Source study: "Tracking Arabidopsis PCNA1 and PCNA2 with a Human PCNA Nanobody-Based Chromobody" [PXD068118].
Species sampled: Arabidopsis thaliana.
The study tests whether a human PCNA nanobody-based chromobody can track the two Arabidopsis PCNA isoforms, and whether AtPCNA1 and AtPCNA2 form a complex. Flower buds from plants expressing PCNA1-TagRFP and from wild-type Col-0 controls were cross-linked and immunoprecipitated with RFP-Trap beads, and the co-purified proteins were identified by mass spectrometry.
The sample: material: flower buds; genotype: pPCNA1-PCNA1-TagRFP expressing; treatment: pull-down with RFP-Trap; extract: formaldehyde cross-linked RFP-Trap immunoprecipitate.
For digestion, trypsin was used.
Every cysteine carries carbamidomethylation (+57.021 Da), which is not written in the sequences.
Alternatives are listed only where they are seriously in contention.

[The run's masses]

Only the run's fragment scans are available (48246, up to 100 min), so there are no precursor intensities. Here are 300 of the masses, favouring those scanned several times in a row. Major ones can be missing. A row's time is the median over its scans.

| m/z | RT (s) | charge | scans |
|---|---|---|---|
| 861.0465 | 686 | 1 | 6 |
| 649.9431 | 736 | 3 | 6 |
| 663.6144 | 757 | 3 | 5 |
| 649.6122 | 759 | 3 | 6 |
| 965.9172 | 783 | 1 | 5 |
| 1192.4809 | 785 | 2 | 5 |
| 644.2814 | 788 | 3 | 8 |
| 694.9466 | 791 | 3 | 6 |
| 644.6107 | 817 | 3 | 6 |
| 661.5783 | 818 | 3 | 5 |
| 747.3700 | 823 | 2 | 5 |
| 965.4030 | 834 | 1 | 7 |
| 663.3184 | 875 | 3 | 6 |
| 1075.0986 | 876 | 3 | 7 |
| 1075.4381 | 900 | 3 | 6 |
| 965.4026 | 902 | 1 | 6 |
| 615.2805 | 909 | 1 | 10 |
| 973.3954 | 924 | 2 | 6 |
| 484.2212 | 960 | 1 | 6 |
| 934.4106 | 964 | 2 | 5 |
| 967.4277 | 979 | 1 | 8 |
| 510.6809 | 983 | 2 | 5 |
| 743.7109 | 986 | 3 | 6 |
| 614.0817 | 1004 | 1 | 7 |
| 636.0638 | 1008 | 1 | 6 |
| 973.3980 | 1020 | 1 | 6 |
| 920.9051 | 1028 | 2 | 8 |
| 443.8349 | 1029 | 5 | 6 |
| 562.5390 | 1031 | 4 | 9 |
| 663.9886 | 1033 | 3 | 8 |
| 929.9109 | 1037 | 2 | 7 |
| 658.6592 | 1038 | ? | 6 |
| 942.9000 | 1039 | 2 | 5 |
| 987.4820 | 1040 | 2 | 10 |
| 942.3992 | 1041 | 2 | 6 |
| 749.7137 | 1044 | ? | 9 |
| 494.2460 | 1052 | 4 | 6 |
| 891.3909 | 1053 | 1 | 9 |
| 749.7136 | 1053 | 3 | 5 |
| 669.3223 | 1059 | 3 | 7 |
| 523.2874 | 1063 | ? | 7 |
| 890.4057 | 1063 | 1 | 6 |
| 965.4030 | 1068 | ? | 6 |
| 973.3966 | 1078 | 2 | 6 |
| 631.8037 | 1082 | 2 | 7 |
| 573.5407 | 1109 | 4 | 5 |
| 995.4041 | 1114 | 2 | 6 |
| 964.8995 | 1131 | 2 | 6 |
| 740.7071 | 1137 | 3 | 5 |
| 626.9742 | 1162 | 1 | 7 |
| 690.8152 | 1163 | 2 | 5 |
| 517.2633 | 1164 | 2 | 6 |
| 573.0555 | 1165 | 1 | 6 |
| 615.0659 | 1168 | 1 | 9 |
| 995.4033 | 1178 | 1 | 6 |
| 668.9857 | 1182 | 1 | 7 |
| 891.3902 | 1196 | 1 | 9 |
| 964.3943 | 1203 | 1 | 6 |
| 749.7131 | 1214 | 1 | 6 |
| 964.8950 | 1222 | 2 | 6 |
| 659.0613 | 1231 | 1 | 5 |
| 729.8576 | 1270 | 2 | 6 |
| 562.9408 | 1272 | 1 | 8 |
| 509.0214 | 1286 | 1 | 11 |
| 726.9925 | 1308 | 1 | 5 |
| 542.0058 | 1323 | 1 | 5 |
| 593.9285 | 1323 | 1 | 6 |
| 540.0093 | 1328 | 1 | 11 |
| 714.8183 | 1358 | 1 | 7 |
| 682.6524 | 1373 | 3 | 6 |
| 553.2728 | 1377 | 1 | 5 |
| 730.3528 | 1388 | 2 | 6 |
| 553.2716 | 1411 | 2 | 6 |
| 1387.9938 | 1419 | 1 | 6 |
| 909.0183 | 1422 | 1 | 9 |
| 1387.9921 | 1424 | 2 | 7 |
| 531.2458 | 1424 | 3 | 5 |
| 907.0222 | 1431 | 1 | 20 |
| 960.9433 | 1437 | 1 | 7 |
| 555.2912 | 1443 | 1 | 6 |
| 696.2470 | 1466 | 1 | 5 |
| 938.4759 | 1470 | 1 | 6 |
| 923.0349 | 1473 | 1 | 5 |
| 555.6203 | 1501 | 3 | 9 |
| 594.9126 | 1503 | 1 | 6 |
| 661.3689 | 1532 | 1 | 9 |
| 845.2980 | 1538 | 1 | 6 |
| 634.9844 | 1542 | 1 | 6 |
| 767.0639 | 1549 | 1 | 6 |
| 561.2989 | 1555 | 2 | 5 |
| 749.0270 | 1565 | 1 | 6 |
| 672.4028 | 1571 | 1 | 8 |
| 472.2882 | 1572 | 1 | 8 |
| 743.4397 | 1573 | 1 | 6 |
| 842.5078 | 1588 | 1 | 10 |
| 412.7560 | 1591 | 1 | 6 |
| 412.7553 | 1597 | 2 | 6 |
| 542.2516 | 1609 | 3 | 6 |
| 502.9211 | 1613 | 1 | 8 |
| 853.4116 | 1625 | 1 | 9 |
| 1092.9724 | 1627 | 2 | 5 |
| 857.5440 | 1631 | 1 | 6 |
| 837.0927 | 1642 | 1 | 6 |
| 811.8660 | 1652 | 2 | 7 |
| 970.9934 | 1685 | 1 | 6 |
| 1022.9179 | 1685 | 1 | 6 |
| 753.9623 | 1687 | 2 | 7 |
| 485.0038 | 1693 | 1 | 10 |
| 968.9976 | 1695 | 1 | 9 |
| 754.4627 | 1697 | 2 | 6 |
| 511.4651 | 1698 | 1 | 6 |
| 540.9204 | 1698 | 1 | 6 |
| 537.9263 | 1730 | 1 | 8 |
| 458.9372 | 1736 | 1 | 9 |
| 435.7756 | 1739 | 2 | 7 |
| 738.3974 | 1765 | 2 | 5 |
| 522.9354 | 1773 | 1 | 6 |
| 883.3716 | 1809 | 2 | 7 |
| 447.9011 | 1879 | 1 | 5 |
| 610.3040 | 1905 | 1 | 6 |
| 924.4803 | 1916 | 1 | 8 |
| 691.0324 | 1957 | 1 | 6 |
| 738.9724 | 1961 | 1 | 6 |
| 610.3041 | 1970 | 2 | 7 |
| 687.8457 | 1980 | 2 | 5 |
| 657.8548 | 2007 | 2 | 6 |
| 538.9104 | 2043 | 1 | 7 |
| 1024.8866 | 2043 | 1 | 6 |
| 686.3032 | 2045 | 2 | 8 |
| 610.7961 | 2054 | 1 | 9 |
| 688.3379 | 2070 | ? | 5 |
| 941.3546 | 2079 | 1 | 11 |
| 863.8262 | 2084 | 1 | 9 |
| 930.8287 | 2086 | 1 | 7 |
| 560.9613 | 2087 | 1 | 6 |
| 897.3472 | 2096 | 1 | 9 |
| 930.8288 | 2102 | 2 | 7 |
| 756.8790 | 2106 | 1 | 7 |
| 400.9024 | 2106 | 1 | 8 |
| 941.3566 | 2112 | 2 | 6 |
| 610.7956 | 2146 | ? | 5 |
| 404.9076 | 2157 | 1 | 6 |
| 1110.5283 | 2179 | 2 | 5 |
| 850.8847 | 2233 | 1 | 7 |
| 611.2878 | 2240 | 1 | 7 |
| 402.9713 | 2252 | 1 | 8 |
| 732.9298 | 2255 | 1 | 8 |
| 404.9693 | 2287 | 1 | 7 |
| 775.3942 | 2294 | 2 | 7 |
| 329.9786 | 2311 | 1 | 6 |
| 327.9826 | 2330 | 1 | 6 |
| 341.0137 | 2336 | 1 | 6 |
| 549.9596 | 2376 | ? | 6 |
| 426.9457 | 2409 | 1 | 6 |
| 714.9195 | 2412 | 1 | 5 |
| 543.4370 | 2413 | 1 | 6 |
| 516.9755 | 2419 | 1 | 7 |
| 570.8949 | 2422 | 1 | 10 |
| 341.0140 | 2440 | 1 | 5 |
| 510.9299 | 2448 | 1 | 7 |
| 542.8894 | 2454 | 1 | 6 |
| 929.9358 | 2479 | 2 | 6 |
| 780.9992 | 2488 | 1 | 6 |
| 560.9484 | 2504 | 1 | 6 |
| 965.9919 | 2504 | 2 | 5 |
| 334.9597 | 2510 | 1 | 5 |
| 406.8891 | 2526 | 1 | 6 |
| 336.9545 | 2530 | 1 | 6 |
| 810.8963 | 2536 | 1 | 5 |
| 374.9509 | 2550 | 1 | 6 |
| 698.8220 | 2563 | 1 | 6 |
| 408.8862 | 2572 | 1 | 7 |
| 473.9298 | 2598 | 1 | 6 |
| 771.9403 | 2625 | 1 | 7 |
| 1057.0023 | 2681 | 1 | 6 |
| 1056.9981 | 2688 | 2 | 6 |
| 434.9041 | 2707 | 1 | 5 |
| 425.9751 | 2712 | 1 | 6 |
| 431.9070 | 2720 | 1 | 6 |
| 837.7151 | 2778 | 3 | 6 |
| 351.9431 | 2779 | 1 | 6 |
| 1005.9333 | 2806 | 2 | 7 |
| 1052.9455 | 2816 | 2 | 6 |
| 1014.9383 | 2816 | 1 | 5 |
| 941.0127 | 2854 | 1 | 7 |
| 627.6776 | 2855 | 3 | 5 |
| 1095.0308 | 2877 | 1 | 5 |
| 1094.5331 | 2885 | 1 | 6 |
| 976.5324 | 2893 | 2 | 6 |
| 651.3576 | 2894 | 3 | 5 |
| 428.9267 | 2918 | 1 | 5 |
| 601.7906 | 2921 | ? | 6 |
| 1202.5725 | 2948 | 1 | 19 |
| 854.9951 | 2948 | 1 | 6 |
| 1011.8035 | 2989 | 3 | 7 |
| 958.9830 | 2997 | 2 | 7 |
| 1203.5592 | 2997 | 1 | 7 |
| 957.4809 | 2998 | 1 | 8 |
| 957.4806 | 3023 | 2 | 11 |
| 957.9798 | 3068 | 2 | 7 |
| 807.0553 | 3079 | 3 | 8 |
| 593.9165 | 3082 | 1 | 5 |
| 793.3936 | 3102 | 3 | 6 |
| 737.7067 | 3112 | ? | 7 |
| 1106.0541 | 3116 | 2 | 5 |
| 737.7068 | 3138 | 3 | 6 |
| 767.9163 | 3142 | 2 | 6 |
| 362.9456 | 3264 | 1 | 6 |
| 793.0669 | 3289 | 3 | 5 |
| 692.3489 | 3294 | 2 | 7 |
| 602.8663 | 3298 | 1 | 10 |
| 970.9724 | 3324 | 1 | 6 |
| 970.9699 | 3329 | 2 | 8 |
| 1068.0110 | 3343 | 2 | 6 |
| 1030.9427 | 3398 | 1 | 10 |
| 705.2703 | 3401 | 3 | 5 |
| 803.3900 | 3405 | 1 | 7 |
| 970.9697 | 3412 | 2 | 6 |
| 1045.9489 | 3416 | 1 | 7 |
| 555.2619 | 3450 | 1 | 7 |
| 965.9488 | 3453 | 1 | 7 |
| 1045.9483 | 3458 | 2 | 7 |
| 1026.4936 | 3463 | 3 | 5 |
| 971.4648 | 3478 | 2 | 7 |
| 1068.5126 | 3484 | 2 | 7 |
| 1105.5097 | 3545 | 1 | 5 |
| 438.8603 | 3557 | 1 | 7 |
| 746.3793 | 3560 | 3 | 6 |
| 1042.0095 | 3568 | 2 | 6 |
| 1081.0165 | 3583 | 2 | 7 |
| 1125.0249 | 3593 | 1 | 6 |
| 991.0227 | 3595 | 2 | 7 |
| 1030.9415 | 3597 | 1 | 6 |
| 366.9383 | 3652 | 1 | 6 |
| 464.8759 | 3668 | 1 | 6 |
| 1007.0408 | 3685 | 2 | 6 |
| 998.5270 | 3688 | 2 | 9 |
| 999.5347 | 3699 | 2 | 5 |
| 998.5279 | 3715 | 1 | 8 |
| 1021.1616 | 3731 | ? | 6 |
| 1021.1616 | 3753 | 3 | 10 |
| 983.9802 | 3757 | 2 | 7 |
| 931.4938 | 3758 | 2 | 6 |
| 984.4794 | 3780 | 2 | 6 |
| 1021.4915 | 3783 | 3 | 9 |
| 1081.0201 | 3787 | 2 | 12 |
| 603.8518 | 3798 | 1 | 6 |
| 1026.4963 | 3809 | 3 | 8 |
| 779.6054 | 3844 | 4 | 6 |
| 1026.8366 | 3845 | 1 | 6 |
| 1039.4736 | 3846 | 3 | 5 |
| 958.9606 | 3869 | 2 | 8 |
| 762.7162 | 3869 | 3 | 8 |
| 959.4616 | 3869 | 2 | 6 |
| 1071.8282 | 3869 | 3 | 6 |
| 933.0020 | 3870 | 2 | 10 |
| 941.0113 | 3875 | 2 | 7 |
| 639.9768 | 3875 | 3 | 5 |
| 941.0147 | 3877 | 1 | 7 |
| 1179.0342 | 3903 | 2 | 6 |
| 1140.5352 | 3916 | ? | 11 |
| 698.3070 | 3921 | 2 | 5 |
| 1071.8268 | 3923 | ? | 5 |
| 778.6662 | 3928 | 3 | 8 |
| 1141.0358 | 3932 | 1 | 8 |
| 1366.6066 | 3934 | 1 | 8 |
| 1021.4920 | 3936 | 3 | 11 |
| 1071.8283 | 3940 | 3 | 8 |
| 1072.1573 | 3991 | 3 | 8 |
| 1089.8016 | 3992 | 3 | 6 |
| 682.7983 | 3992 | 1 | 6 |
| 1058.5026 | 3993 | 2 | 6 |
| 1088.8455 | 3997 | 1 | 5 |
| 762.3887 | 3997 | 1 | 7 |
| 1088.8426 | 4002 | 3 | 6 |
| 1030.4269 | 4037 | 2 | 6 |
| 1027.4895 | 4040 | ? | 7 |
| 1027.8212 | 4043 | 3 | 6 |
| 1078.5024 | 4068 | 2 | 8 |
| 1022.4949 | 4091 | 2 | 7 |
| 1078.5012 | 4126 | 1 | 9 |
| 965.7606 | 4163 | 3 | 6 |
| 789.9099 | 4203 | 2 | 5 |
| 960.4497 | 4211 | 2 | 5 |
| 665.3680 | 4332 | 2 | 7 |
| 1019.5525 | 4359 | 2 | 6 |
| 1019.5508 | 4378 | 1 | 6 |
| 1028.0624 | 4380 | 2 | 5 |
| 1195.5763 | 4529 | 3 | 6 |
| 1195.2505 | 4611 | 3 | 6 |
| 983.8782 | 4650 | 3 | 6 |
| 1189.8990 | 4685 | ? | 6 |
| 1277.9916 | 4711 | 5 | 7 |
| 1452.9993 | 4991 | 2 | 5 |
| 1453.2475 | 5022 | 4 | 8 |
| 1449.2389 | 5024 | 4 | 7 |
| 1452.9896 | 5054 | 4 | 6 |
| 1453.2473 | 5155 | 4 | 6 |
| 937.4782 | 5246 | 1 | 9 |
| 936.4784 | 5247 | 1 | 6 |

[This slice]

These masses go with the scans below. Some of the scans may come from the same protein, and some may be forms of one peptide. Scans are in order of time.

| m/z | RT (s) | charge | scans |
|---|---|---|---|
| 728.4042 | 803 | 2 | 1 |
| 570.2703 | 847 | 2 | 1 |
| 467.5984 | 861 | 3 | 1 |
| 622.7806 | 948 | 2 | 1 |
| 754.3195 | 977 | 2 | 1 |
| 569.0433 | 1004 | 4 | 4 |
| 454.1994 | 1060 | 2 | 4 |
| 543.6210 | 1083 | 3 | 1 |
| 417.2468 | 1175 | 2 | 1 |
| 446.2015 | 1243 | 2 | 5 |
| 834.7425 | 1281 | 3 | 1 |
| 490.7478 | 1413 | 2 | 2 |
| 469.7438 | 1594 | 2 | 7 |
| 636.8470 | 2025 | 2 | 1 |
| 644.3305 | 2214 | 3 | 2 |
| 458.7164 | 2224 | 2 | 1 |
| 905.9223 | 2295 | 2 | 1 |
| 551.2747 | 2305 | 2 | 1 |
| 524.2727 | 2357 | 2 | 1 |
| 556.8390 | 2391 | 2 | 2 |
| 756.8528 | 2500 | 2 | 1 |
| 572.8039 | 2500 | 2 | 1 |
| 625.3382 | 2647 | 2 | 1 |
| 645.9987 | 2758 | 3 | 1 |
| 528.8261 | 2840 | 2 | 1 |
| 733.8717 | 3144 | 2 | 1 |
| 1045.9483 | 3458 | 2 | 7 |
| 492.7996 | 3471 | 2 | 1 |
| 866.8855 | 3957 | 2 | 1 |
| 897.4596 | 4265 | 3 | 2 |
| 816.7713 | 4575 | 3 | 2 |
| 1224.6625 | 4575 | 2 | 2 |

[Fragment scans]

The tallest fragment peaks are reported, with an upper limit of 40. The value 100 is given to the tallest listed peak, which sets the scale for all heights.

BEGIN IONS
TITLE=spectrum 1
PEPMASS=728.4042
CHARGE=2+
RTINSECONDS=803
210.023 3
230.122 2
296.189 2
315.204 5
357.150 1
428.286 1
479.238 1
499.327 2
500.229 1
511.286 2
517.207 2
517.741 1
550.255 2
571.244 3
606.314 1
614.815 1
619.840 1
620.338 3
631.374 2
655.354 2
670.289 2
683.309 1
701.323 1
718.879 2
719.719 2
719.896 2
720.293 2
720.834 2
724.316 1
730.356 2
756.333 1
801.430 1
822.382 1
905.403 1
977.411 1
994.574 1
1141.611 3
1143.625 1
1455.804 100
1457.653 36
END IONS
Proposed peptide: VKDEKEVEAIPAK
Certainty: good, 90%
From: Replication factor C subunit 1 (RFC1, Q9C587)
Labelled peaks:
mz,ion
315.20,y3
428.29,y4
499.33,y5
614.82,y11^2
1141.61,b10
619.84,b11^2
655.35,b12^2
606.31,y11-NH3^2
719.90,precursor-NH3^2
1455.80,precursor

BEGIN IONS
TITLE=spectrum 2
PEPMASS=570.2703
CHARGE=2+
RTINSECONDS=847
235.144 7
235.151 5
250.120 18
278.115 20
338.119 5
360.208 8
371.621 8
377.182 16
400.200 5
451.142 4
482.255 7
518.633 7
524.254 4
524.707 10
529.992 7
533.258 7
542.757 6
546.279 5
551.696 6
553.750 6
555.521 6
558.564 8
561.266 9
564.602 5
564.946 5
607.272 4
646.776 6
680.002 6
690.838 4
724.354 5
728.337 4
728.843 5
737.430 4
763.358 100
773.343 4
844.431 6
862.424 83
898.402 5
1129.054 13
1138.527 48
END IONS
Proposed peptide: unknown

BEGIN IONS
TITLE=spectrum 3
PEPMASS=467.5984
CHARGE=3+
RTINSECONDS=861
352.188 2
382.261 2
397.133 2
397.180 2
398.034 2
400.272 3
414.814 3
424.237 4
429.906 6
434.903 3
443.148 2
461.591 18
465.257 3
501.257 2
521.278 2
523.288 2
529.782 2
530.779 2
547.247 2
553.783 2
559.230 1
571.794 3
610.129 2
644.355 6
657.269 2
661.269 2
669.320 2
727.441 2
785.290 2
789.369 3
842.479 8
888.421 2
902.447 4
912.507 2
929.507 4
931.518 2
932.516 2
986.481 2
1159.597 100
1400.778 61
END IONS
Proposed peptide: LKTESDDLVKPR
Certainty: firm, 99%
From: Replication factor C subunit 1 (RFC1, Q9C587)
Labelled peaks:
mz,ion
400.27,y3
727.44,y6
842.48,y7
929.51,y8
465.26,y8^2
529.78,y9^2
1159.60,y10
644.36,y11^2
429.91,y11^3
789.37,b7
902.45,b8
501.26,b9^2
571.79,y10-NH3^2
461.59,precursor-H2O^3
1400.78,precursor

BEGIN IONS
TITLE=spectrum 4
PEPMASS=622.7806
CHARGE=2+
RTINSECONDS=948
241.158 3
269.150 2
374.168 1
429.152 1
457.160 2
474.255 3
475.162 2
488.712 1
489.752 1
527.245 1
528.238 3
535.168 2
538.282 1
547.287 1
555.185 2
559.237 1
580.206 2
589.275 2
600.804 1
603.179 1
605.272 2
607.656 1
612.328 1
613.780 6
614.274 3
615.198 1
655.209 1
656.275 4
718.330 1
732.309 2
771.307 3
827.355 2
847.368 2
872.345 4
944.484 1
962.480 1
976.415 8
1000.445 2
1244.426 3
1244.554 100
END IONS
Proposed peptide: [+26.0157]-IEEEEDTKPE
Certainty: good, 85%
From: Proliferating cell nuclear antigen 2 (PCNA2, Q9ZW35)
Labelled peaks:
mz,ion
474.26,y4
589.28,y5
718.33,y6
847.37,y7
976.42,y8
488.71,y8^2
269.15,b2
527.25,b4
656.28,b5
771.31,b6
872.35,b7
1000.45,b8
241.16,a2
613.78,precursor-H2O^2
614.27,precursor-NH3^2
1244.55,precursor

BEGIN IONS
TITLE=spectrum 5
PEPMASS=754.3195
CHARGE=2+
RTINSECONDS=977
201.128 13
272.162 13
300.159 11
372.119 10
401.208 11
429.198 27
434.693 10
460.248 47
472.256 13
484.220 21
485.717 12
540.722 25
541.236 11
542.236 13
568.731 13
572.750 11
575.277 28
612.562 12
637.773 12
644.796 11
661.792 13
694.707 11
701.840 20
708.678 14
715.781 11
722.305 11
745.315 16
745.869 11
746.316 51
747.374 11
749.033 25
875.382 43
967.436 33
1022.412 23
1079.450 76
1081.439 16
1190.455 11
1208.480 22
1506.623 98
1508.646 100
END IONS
Proposed peptide: DAIEGM[+15.9949]N[+0.9840]GQDLDGR
Certainty: fair, 75%
Alternative assignments: DAIEGM[+15.9949]NGQ[+0.9840]DLDGR - speculative, 15%
From: Glycine-rich RNA-binding protein 7 (RBG7, Q03250)
Labelled peaks (top candidate):
mz,ion
460.25,y4
575.28,y5
875.38,y8
1022.41,y9
1079.45,y10
1208.48,y11
300.16,b3
429.20,b4
1190.46,y11-H2O
272.16,a3
745.32,precursor-H2O^2

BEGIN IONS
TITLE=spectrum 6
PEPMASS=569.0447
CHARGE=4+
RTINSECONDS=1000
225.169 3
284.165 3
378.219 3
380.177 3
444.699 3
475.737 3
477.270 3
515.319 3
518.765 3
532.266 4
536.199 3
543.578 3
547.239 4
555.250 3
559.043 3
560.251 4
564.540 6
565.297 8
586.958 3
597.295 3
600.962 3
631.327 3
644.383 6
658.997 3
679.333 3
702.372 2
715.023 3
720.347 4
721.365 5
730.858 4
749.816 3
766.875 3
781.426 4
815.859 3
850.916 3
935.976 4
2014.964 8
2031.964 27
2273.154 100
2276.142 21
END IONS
Proposed peptide: no peptide assigned

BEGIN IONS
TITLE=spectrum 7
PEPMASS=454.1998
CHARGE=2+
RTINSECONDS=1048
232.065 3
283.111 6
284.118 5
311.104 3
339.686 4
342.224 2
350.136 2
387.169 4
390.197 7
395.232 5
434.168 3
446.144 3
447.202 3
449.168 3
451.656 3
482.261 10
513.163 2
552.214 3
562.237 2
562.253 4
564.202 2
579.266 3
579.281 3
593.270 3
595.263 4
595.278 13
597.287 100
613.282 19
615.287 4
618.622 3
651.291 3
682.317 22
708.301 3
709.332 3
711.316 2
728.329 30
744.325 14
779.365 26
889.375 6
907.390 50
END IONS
Proposed peptide: YM[+15.9949]N[+0.9840]SFTK
Certainty: good, 95%
From: Proliferating cellular nuclear antigen 1 (PCNA, Q9M7Q7) (or a close relative)
Labelled peaks:
mz,ion
395.23,y3
482.26,y4
597.29,y5
744.33,y6
311.10,b2
513.16,b4
579.28,y5-H2O
449.17,b4-CH4SO
283.11,a2
907.39,precursor
350.14,internal N[+0.9840]SF

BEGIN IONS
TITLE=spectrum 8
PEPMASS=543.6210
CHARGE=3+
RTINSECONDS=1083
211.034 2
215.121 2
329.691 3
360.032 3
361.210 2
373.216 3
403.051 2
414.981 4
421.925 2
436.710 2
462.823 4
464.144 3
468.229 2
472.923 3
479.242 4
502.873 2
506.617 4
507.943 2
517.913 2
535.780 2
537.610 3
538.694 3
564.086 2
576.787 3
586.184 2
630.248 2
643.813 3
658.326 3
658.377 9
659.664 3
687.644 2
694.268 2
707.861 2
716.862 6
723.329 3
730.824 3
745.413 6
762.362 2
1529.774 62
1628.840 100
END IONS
Proposed peptide: VPVKTEDDSPTVDVK
Certainty: good, 90%
From: folate gamma-glutamyl hydrolase (AT9943_LOCUS5850, A0A7G2E3Y8)
Labelled peaks:
mz,ion
361.21,y3
658.38,y6
329.69,y6^2
745.41,y7
716.86,y13^2
1529.77,y14
658.33,y12-H2O^2
707.86,y13-H2O^2
537.61,precursor-H2O^3
1628.84,precursor

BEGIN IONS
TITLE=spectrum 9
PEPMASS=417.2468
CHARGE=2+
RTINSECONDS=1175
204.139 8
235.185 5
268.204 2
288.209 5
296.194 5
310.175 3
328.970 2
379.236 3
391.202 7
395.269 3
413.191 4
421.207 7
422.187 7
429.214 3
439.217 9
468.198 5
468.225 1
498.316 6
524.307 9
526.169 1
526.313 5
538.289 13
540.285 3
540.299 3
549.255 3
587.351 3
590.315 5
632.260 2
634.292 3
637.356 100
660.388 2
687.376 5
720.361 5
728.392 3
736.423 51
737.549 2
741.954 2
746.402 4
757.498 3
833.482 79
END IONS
Proposed peptide: PVVVEYK
Certainty: good, 90%
From: Proliferating cellular nuclear antigen 1 (PCNA, Q9M7Q7) (or a close relative)
Labelled peaks:
mz,ion
310.18,y2
439.22,y3
538.29,y4
637.36,y5
736.42,y6
296.19,b3
395.27,b4
524.31,b5
687.38,b6
421.21,y3-H2O
422.19,y3-NH3
268.20,a3

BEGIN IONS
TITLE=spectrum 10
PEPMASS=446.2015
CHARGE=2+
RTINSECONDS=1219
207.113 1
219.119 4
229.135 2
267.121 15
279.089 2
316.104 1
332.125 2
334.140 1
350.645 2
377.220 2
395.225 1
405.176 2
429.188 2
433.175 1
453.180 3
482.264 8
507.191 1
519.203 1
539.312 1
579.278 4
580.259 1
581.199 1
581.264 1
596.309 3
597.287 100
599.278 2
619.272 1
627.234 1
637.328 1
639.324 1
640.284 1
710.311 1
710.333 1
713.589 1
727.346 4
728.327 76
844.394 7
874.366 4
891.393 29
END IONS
Relative to scan 7, this peptide measures about 16.00 Da lighter. Shared peaks include that scan's y3, y4 and y5. Shifted by that mass: scan 7's y6 to 728.33.
Proposed peptide: YMN[+0.9840]SFTK
Certainty: firm, 99%
From: Proliferating cellular nuclear antigen 1 (PCNA, Q9M7Q7) (or a close relative)
Labelled peaks:
mz,ion
395.23,y3
482.26,y4
597.29,y5
728.33,y6
377.22,y3-H2O
579.28,y5-H2O
580.26,y5-NH3
710.31,y6-H2O
267.12,a2
891.39,precursor

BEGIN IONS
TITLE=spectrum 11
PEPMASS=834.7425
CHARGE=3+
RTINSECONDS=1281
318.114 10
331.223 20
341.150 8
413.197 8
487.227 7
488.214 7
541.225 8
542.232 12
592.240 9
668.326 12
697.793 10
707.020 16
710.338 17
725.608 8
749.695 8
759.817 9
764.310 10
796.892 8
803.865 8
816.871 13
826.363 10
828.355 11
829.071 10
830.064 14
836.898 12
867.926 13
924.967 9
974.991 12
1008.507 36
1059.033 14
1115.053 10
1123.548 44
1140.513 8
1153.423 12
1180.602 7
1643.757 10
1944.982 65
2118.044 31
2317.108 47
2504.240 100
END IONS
Proposed peptide: NAAETAPIKSEQASEDLETADRR
Certainty: good, 90%
From: Replication factor C subunit 1 (RFC1, Q9C587)
Labelled peaks:
mz,ion
331.22,y2
803.87,y14^2
867.93,y15^2
1944.98,y17
1008.51,y18^2
1059.03,y19^2
1123.55,y20^2
2317.11,y21
1115.05,y20-NH3^2
541.23,b6-NH3
829.07,precursor-NH3^3

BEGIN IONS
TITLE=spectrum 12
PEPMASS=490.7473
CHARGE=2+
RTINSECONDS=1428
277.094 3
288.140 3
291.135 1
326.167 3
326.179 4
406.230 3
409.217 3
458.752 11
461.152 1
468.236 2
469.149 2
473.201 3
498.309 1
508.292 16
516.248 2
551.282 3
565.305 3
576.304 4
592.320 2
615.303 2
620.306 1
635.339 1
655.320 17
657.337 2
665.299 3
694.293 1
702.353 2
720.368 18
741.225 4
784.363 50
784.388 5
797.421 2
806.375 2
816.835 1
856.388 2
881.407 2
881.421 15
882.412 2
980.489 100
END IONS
Proposed peptide: [+26.0157]-VAEM[+15.9949]GYIR
Certainty: speculative, 35%
From: Proliferating cellular nuclear antigen 1 (PCNA, Q9M7Q7) (or a close relative), if the peptide is right
Labelled peaks:
mz,ion
508.29,y4
655.32,y5
784.36,y6
326.17,b3
473.20,b4
806.38,b7
720.37,y6-CH4SO
980.49,precursor

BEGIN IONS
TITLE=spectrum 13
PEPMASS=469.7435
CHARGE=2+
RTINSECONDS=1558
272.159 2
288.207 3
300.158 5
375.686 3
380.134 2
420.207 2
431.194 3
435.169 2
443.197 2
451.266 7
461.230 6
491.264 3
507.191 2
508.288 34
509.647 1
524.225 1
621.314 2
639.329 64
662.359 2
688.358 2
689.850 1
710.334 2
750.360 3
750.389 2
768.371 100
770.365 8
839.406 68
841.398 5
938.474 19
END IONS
Proposed peptide: VAEMGYIR
Certainty: firm, 99%
From: Proliferating cellular nuclear antigen 1 (PCNA, Q9M7Q7) (or a close relative)
Labelled peaks:
mz,ion
288.21,y2
451.27,y3
508.29,y4
639.33,y5
768.37,y6
839.41,y7
420.21,y7^2
300.16,b3
431.19,b4
491.26,y4-NH3
750.36,y6-H2O
375.69,y6-H2O^2
272.16,a3
461.23,precursor-NH3^2
938.47,precursor

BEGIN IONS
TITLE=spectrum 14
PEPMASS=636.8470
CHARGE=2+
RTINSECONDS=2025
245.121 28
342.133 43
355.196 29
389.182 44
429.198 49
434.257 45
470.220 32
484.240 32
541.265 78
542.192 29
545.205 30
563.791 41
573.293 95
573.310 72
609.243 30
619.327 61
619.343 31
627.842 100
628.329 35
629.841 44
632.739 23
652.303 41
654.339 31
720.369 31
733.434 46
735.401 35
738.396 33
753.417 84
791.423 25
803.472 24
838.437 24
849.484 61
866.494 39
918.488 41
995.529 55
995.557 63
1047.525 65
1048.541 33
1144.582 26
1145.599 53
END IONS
Proposed peptide: KPEDAIVIEMK
Certainty: firm, 99%
From: Proliferating cellular nuclear antigen 1 (PCNA, Q9M7Q7)
Labelled peaks:
mz,ion
619.34,y5
803.47,y7
918.49,y8
1047.53,y9
1144.58,y10
355.20,b3
470.22,b4
541.27,b5
654.34,b6
753.42,b7
866.49,b8
995.53,b9
563.79,b10^2
389.18,y3-H2O
735.40,b7-H2O
627.84,precursor-H2O^2
628.33,precursor-NH3^2

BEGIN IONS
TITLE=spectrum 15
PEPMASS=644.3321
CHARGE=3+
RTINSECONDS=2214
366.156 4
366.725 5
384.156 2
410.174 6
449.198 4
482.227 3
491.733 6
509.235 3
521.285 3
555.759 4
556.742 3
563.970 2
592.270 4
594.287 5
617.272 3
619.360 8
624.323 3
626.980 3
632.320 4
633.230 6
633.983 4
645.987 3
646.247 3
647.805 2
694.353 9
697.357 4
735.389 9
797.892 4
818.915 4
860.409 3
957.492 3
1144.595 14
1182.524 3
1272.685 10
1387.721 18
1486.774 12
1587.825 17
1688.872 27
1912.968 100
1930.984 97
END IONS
Proposed peptide: QNTTVDKPEDAIVIEMK
Certainty: firm, 99%
From: Proliferating cellular nuclear antigen 1 (PCNA, Q9M7Q7)
Labelled peaks:
mz,ion
619.36,y5
366.73,y6^2
1144.60,y10
1272.69,y11
1387.72,y12
694.35,y12^2
1486.77,y13
1587.83,y14
1688.87,y15
735.39,y13-NH3^2
555.76,b10-H2O^2
1182.52,b11-NH3
647.81,b12-H2O^2
697.36,b13-H2O^2
818.92,b15-NH3^2
1930.98,precursor

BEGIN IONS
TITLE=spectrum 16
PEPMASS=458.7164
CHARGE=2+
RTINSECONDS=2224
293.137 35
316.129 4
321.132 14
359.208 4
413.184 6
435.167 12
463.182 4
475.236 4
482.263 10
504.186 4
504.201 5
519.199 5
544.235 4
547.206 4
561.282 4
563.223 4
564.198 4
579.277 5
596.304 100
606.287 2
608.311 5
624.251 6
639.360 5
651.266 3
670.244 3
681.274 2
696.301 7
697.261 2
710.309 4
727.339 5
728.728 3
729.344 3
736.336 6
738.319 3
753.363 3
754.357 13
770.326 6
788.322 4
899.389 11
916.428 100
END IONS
Proposed peptide: [+26.0157]-YMNSFTK
Certainty: fair, 70%
From: Proliferating cellular nuclear antigen 1 (PCNA, Q9M7Q7) (or a close relative), if the peptide is right
Labelled peaks:
mz,ion
482.26,y4
596.30,y5
727.34,y6
321.13,b2
435.17,b3
770.33,b6
579.28,y5-NH3
710.31,y6-NH3
504.19,b4-H2O
651.27,b5-H2O
293.14,a2
916.43,precursor

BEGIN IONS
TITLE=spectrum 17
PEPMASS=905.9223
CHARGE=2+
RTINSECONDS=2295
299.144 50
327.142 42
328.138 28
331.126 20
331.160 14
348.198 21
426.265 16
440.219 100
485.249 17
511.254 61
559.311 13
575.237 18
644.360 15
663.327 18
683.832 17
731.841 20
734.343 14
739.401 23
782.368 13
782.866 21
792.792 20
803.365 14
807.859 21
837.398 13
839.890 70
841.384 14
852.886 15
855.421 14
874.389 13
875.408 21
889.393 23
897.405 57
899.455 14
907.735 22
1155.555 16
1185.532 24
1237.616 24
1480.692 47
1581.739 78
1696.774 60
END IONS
Proposed peptide: YYLAPKIEEEEDTNP
Certainty: good, 90%
From: Proliferating cellular nuclear antigen 1 (PCNA, Q9M7Q7)
Labelled peaks:
mz,ion
331.16,y3
575.24,y5
440.22,b3
511.25,b4
1480.69,b12
1581.74,b13
1185.53,y10-H2O
734.34,y13-NH3^2
731.84,b12-H2O^2
782.37,b13-H2O^2
782.87,b13-NH3^2
839.89,b14-NH3^2
299.14,a2
897.41,precursor-NH3^2
331.13,internal DTN

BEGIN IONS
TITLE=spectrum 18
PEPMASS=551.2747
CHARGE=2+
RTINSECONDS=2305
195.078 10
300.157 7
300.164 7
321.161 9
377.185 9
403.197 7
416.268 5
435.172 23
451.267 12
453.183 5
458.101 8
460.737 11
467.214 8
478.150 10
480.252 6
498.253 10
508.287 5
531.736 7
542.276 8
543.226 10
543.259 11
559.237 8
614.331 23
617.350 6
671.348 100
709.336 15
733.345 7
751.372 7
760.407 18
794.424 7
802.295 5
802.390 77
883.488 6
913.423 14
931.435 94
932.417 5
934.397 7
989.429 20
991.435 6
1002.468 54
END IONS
Compared with scan 13, the neutral mass is about 163.06 Da heavier. Shared peaks include scan 13's b3. Moved by the same mass: scan 13's y2 to 451.27 (y3 here), y3 to 614.33 (y4 here), y4 to 671.35 (y5 here), y5 to 802.39 (y6 here), y6 to 931.44 (y7 here).
Proposed peptide: VAEMGYIRY
Certainty: firm, 99%
From: Proliferating cellular nuclear antigen 1 (PCNA, Q9M7Q7) (or a close relative)
Labelled peaks:
mz,ion
451.27,y3
614.33,y4
671.35,y5
802.39,y6
931.44,y7
1002.47,y8
300.16,b3
460.74,b8^2
321.16,y2-NH3
913.42,y7-H2O
542.28,precursor-H2O^2

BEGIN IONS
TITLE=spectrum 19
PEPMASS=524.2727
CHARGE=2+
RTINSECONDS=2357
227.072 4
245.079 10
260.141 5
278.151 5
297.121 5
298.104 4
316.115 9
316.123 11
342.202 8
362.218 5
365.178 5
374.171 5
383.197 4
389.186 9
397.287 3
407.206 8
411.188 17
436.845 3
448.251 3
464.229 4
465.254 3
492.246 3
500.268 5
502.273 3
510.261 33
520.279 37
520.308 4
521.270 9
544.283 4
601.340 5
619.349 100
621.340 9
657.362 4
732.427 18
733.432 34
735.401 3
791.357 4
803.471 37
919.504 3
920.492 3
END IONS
Compared with scan 14, this peptide measures about 225.15 Da lighter. Shared peaks include scan 14's y5 and y7. Shifted by that mass: scan 14's b4 to 245.08 (b2 here), b5 to 316.12 (b3 here).
Proposed peptide: EDAIVIEMK
Certainty: firm, 99%
From: Proliferating cellular nuclear antigen 1 (PCNA, Q9M7Q7)
Labelled peaks:
mz,ion
278.15,y2
520.28,y4
619.35,y5
732.43,y6
803.47,y7
245.08,b2
316.12,b3
260.14,y2-H2O
389.19,y3-H2O
502.27,y4-H2O
601.34,y5-H2O
298.10,b3-H2O
411.19,b4-H2O
510.26,b5-H2O
342.20,internal VIE

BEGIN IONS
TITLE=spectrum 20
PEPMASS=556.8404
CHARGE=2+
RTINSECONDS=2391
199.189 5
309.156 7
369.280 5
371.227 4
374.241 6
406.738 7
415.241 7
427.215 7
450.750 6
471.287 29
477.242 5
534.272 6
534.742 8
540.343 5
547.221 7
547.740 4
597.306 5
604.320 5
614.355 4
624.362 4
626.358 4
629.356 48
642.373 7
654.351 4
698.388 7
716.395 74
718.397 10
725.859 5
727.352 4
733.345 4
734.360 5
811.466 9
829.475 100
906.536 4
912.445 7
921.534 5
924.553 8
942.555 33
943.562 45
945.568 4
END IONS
Proposed peptide: AVLLSGTPGIGK
Certainty: firm, 99%
From: Replication factor C subunit 1 (RFC1, Q9C587)
Labelled peaks:
mz,ion
374.24,y4
471.29,y5
629.36,y7
716.40,y8
829.48,y9
415.24,y9^2
942.56,y10
642.37,b7
698.39,y8-H2O
811.47,y9-H2O
924.55,y10-H2O
624.36,b7-H2O
371.23,internal LLSG

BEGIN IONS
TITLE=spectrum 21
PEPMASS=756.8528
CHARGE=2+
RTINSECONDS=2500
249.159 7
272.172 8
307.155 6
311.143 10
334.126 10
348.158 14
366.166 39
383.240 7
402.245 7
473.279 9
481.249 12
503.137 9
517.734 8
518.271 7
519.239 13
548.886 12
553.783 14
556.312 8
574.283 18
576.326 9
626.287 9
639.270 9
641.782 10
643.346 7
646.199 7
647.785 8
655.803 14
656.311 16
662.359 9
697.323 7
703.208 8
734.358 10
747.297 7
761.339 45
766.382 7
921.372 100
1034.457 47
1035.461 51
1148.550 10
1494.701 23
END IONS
Proposed peptide: TTYLLCDEDIGGR
Certainty: firm, 99%
From: Replication factor C subunit 1 (RFC1, Q9C587)
Labelled peaks:
mz,ion
402.25,y4
761.34,y7
921.37,y8
1034.46,y9
517.73,y9^2
574.28,y10^2
655.80,y11^2
366.17,b3
697.32,y12-H2O^2
348.16,b3-H2O
734.36,b6-H2O
1035.46,y9 M+1

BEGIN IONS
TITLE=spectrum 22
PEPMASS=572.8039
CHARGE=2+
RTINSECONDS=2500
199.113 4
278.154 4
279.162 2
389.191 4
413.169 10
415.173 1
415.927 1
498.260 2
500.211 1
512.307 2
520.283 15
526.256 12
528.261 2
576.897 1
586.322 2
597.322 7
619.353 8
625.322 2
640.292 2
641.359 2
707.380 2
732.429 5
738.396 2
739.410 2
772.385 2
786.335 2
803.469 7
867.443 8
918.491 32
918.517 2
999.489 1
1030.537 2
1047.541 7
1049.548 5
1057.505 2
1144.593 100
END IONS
Compared with scan 19, this peptide measures about 97.06 Da heavier. The peaks in common include scan 19's y2, y4, y5, y6 and y7. Moved by the same mass: scan 19's b3 to 413.17 (b4 here).
Proposed peptide: PEDAIVIEMK
Certainty: firm, 99%
From: Proliferating cellular nuclear antigen 1 (PCNA, Q9M7Q7)
Labelled peaks:
mz,ion
278.15,y2
520.28,y4
619.35,y5
732.43,y6
803.47,y7
918.49,y8
1047.54,y9
413.17,b4
526.26,b5
625.32,b6
738.40,b7
867.44,b8
389.19,y3-H2O
498.26,a5
597.32,a6
1144.59,precursor

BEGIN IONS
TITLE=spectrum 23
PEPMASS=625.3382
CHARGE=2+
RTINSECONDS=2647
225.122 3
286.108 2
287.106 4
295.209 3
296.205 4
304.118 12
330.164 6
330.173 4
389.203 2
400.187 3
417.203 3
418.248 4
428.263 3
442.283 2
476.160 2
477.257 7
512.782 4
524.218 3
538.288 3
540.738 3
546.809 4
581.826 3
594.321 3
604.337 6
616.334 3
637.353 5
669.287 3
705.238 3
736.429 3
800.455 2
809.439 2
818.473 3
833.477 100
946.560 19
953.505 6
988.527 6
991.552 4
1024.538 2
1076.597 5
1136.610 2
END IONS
Relative to scan 9, this peptide measures about 416.18 Da heavier. Shared peaks include that scan's y4, y5 and y6.
Proposed peptide: SSELPVVVEYK
Certainty: firm, 99%
From: Proliferating cellular nuclear antigen 1 (PCNA, Q9M7Q7) (or a close relative)
Labelled peaks:
mz,ion
538.29,y4
637.35,y5
736.43,y6
833.48,y7
946.56,y8
581.83,y10^2
304.12,b3
417.20,b4
286.11,b3-H2O
389.20,a4
616.33,precursor-H2O^2

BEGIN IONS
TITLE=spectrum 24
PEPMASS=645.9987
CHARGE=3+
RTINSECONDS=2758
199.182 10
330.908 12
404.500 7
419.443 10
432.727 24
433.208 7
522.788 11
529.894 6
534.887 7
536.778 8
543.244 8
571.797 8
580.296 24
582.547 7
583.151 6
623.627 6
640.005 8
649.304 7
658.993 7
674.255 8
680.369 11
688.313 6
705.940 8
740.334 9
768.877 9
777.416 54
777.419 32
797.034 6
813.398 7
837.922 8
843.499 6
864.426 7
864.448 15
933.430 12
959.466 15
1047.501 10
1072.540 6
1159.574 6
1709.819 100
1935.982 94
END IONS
Proposed peptide: LLSSAKDEDISPFTAVDK
Certainty: good, 90%
From: Replication factor C subunit 1 (RFC1, Q9C587)
Labelled peaks:
mz,ion
680.37,y6
777.42,y7
864.45,y8
432.73,y8^2
1709.82,y16
959.47,b9
1072.54,b10
536.78,b10^2
1159.57,b11
580.30,b11^2
837.92,b16^2
199.18,a2
640.01,precursor-H2O^3
1935.98,precursor
433.21,internal SPFT

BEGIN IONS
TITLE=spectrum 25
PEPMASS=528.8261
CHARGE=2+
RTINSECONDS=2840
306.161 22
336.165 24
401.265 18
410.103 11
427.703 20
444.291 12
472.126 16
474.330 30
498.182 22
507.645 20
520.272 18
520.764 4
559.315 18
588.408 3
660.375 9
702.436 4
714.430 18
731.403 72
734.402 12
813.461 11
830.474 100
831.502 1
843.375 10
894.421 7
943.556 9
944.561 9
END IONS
Proposed peptide: ILVATDLVGR
Certainty: firm, 99%
From: DEAD-box ATP-dependent RNA helicase 56 (RH56, Q9LFN6) (or a close relative)
Labelled peaks:
mz,ion
444.29,y4
559.32,y5
660.38,y6
731.40,y7
830.47,y8
943.56,y9
944.56,y9 M+1

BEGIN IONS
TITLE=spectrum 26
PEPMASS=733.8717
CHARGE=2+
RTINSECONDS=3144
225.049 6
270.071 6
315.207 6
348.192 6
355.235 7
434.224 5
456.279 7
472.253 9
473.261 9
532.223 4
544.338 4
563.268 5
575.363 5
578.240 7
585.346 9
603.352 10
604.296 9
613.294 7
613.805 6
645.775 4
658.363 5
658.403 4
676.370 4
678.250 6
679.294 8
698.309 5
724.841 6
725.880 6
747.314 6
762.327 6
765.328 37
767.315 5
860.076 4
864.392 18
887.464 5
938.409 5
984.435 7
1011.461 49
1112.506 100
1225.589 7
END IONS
Proposed peptide: GLAITFVASASDSEV
Certainty: good, 90%
From: DEAD-box ATP-dependent RNA helicase 56 (RH56, Q9LFN6) (or a close relative)
Labelled peaks:
mz,ion
765.33,y8
864.39,y9
1011.46,y10
1112.51,y11
1225.59,y12
355.24,b4
456.28,b5
603.35,b6
747.31,y8-H2O
585.35,b6-H2O
348.19,internal TFV

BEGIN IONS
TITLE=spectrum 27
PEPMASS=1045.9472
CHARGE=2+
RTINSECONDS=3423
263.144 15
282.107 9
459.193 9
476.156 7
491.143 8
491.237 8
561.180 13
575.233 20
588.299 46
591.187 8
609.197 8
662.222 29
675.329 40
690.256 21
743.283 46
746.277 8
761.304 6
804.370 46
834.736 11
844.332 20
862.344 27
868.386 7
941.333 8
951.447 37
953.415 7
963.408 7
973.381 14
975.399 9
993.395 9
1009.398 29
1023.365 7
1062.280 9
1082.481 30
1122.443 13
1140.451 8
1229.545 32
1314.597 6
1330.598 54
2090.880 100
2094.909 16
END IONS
Proposed peptide: ADDGSDTVTFMFESPTQDK
Certainty: firm, 99%
From: Proliferating cell nuclear antigen 2 (PCNA2, Q9ZW35)
Labelled peaks:
mz,ion
491.24,y4
588.30,y5
675.33,y6
804.37,y7
951.45,y8
1082.48,y9
1229.55,y10
1330.60,y11
561.18,b6
662.22,b7
761.30,b8
862.34,b9
1009.40,b10
1140.45,b11
743.28,b8-H2O
844.33,b9-H2O
1122.44,b11-H2O
2090.88,precursor

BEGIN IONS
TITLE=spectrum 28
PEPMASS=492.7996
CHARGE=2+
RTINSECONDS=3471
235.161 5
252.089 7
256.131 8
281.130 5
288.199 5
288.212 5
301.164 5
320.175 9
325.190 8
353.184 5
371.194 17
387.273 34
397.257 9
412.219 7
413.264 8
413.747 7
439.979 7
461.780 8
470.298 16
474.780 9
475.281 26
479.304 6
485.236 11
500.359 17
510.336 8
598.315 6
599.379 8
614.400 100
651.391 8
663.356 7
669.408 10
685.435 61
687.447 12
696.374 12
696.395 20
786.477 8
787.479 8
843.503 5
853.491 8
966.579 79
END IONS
Proposed peptide: LAN[+0.9840]ANLVLR
Certainty: fair, 75%
Alternative assignments: LANANLVLR as its M+1 isotope - speculative, 10%
From: hypothetical protein (AT9943_LOCUS22036, A0A7G2FFY4)
Labelled peaks (top candidate):
mz,ion
288.20,y2
387.27,y3
500.36,y4
614.40,y5
685.44,y6
371.19,b4
485.24,b5
598.32,b6
353.18,b4-H2O

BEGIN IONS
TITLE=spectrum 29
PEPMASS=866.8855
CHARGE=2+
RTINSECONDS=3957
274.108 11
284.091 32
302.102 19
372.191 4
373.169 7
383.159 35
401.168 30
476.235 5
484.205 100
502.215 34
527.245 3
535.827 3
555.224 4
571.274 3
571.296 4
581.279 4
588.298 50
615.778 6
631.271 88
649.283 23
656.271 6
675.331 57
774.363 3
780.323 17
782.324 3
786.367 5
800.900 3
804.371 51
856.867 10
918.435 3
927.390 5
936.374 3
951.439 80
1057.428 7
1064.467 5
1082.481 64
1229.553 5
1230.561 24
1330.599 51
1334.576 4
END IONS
Relative to scan 27, this peptide measures about 358.12 Da lighter. Shared peaks include scan 27's y5, y6, y7, y8, y9, y10 and y11.
Proposed peptide: SDTVTFMFESPTQDK
Certainty: firm, 99%
From: Proliferating cell nuclear antigen 2 (PCNA2, Q9ZW35)
Labelled peaks:
mz,ion
588.30,y5
675.33,y6
804.37,y7
951.44,y8
1082.48,y9
1229.55,y10
1330.60,y11
372.19,y3-H2O
373.17,y3-NH3
571.27,y5-NH3
786.37,y7-H2O
1064.47,y9-H2O
555.22,internal FMFE

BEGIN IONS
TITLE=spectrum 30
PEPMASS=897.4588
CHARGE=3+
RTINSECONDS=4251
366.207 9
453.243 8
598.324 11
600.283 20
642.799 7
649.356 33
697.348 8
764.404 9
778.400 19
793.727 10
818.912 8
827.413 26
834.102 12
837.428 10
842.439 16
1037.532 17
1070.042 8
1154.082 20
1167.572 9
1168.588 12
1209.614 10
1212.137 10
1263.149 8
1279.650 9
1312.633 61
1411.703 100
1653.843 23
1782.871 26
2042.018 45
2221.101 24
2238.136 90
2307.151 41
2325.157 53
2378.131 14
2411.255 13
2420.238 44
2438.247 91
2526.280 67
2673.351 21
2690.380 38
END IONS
Proposed peptide: QNTTVDKPEDAIVIEMKEPVSLSF
Certainty: good, 90%
From: Proliferating cellular nuclear antigen 1 (PCNA, Q9M7Q7)
Labelled peaks:
mz,ion
366.21,y3
453.24,y4
649.36,y6
778.40,y7
1037.53,y9
1279.65,y11
600.28,b11^2
1312.63,b12
1411.70,b13
1653.84,b15
827.41,b15^2
2042.02,b18
1070.04,b19^2
2238.14,b20
2325.16,b21
2438.25,b22
1263.15,b23^2
697.35,b13-H2O^2
818.91,b15-NH3^2
2221.10,b20-NH3
2307.15,b21-H2O
1154.08,b21-H2O^2
2420.24,b22-H2O
2690.38,precursor

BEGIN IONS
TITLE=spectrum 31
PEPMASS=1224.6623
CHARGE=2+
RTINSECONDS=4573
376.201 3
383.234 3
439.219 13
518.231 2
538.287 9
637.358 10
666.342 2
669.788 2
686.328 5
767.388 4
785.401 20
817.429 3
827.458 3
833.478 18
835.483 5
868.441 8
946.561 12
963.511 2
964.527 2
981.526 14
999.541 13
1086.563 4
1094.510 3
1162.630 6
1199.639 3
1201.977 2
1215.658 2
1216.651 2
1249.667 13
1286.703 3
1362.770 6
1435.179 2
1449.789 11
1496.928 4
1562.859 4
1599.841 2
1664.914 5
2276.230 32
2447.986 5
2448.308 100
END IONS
Against scan 23, the neutral mass is about 1198.65 Da heavier. Shared peaks include that scan's y4, y5, y7 and y8.
Proposed peptide: ATPLSDTVTISLSSELPVVVEYK
Certainty: firm, 99%
From: Proliferating cellular nuclear antigen 1 (PCNA, Q9M7Q7)
Labelled peaks:
mz,ion
439.22,y3
538.29,y4
637.36,y5
833.48,y7
946.56,y8
1162.63,y10
1249.67,y11
1362.77,y12
1449.79,y13
1562.86,y14
2276.23,y21
383.23,b4
686.33,b7
785.40,b8
999.54,b10
1086.56,b11
1199.64,b12
1286.70,b13
767.39,b8-H2O
868.44,b9-H2O
981.53,b10-H2O
1215.66,precursor-H2O^2
2448.31,precursor

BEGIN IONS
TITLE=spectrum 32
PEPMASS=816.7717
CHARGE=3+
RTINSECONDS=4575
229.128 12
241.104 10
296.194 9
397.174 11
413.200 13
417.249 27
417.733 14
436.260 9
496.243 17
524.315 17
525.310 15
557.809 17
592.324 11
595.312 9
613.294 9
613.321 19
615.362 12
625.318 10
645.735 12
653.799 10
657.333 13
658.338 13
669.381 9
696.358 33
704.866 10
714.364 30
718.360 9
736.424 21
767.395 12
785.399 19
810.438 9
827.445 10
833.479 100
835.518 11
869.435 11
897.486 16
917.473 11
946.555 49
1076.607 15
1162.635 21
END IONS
The same neutral mass as scan 31, in a different charge state and at about the same time. The peaks in common include scan 31's b8, y7, y8 and y10.
Proposed peptide: ATPLSDTVTISLSSELPVVVEYK
Certainty: tentative, 60%
From: Proliferating cellular nuclear antigen 1 (PCNA, Q9M7Q7), if the peptide is right
Labelled peaks:
mz,ion
736.42,y6
833.48,y7
417.25,y7^2
946.56,y8
1162.64,y10
785.40,b8
767.40,b8-H2O
413.20,internal PLSD
613.32,internal PLSDTV

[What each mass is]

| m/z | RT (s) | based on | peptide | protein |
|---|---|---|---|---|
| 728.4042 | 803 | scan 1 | VKDEKEVEAIPAK | RFC1 |
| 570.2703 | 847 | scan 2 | no label | - |
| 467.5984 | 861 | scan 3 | LKTESDDLVKPR | RFC1 |
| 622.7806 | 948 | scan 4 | [+26.0157]-IEEEEDTKPE | PCNA2 |
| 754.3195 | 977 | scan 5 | DAIEGM[+15.9949]N[+0.9840]GQDLDGR (site uncertain) | RBG7 |
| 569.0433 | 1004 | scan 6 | no label | - |
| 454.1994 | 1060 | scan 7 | YM[+15.9949]N[+0.9840]SFTK | PCNA (or a close relative) |
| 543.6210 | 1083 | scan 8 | VPVKTEDDSPTVDVK | folate gamma-glutamyl hydrolase (A0A7G2E3Y8) |
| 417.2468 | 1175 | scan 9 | PVVVEYK | PCNA (or a close relative) |
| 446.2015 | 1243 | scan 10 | YMN[+0.9840]SFTK | PCNA (or a close relative) |
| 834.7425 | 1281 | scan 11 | NAAETAPIKSEQASEDLETADRR | RFC1 |
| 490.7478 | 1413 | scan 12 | [+26.0157]-VAEM[+15.9949]GYIR (only a guess) | PCNA (or a close relative), if the peptide is right |
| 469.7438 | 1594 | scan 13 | VAEMGYIR | PCNA (or a close relative) |
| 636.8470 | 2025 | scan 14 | KPEDAIVIEMK | PCNA |
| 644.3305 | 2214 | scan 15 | QNTTVDKPEDAIVIEMK | PCNA |
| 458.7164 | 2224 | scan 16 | [+26.0157]-YMNSFTK (uncertain) | PCNA (or a close relative), if the peptide is right |
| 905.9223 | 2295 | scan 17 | YYLAPKIEEEEDTNP | PCNA |
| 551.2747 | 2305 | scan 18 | VAEMGYIRY | PCNA (or a close relative) |
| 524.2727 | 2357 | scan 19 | EDAIVIEMK | PCNA |
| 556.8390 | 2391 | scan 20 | AVLLSGTPGIGK | RFC1 |
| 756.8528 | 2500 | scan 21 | TTYLLCDEDIGGR | RFC1 |
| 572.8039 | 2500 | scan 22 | PEDAIVIEMK | PCNA |
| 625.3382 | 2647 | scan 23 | SSELPVVVEYK | PCNA (or a close relative) |
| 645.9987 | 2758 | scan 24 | LLSSAKDEDISPFTAVDK | RFC1 |
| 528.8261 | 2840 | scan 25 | ILVATDLVGR | RH56 (or a close relative) |
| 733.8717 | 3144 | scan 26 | GLAITFVASASDSEV | RH56 (or a close relative) |
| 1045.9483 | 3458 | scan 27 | ADDGSDTVTFMFESPTQDK | PCNA2 |
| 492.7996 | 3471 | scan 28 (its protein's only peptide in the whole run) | LAN[+0.9840]ANLVLR (uncertain) | hypothetical protein (A0A7G2FFY4) (rests on one peptide) |
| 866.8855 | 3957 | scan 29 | SDTVTFMFESPTQDK | PCNA2 |
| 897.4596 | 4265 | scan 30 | QNTTVDKPEDAIVIEMKEPVSLSF | PCNA |
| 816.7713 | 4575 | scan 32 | ATPLSDTVTISLSSELPVVVEYK (uncertain) | PCNA, if the peptide is right |
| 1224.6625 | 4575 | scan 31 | ATPLSDTVTISLSSELPVVVEYK | PCNA |

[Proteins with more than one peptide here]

- Scans 1, 3, 11, 20, 21 and 24: 6 peptides of Replication factor C subunit 1 (RFC1, Q9C587). These scans cover residues 32-54, 67-79, 82-93, 245-257, 395-406 and 591-608 of its 956 residues.
- Scans 4, 27 and 29: 3 peptides of Proliferating cell nuclear antigen 2 (PCNA2, Q9ZW35). These scans cover residues 92-110 and 255-264 of its 264 residues.
- Scans 7, 9, 10, 13, 14, 15, 17, 18, 19, 22, 23, 30 and 31: 12 peptides of Proliferating cellular nuclear antigen 1 (PCNA, Q9M7Q7). These scans cover residues 184-207 and 211-263 of its 263 residues. 5 of the peptides could also come from a close relative. Scans 12, 16 and 32 may belong here too.
- Scans 25 and 26: 2 peptides of DEAD-box ATP-dependent RNA helicase 56 (RH56, Q9LFN6). These scans cover residues 341-350 and 386-400 of its 427 residues. Each could also come from a close relative.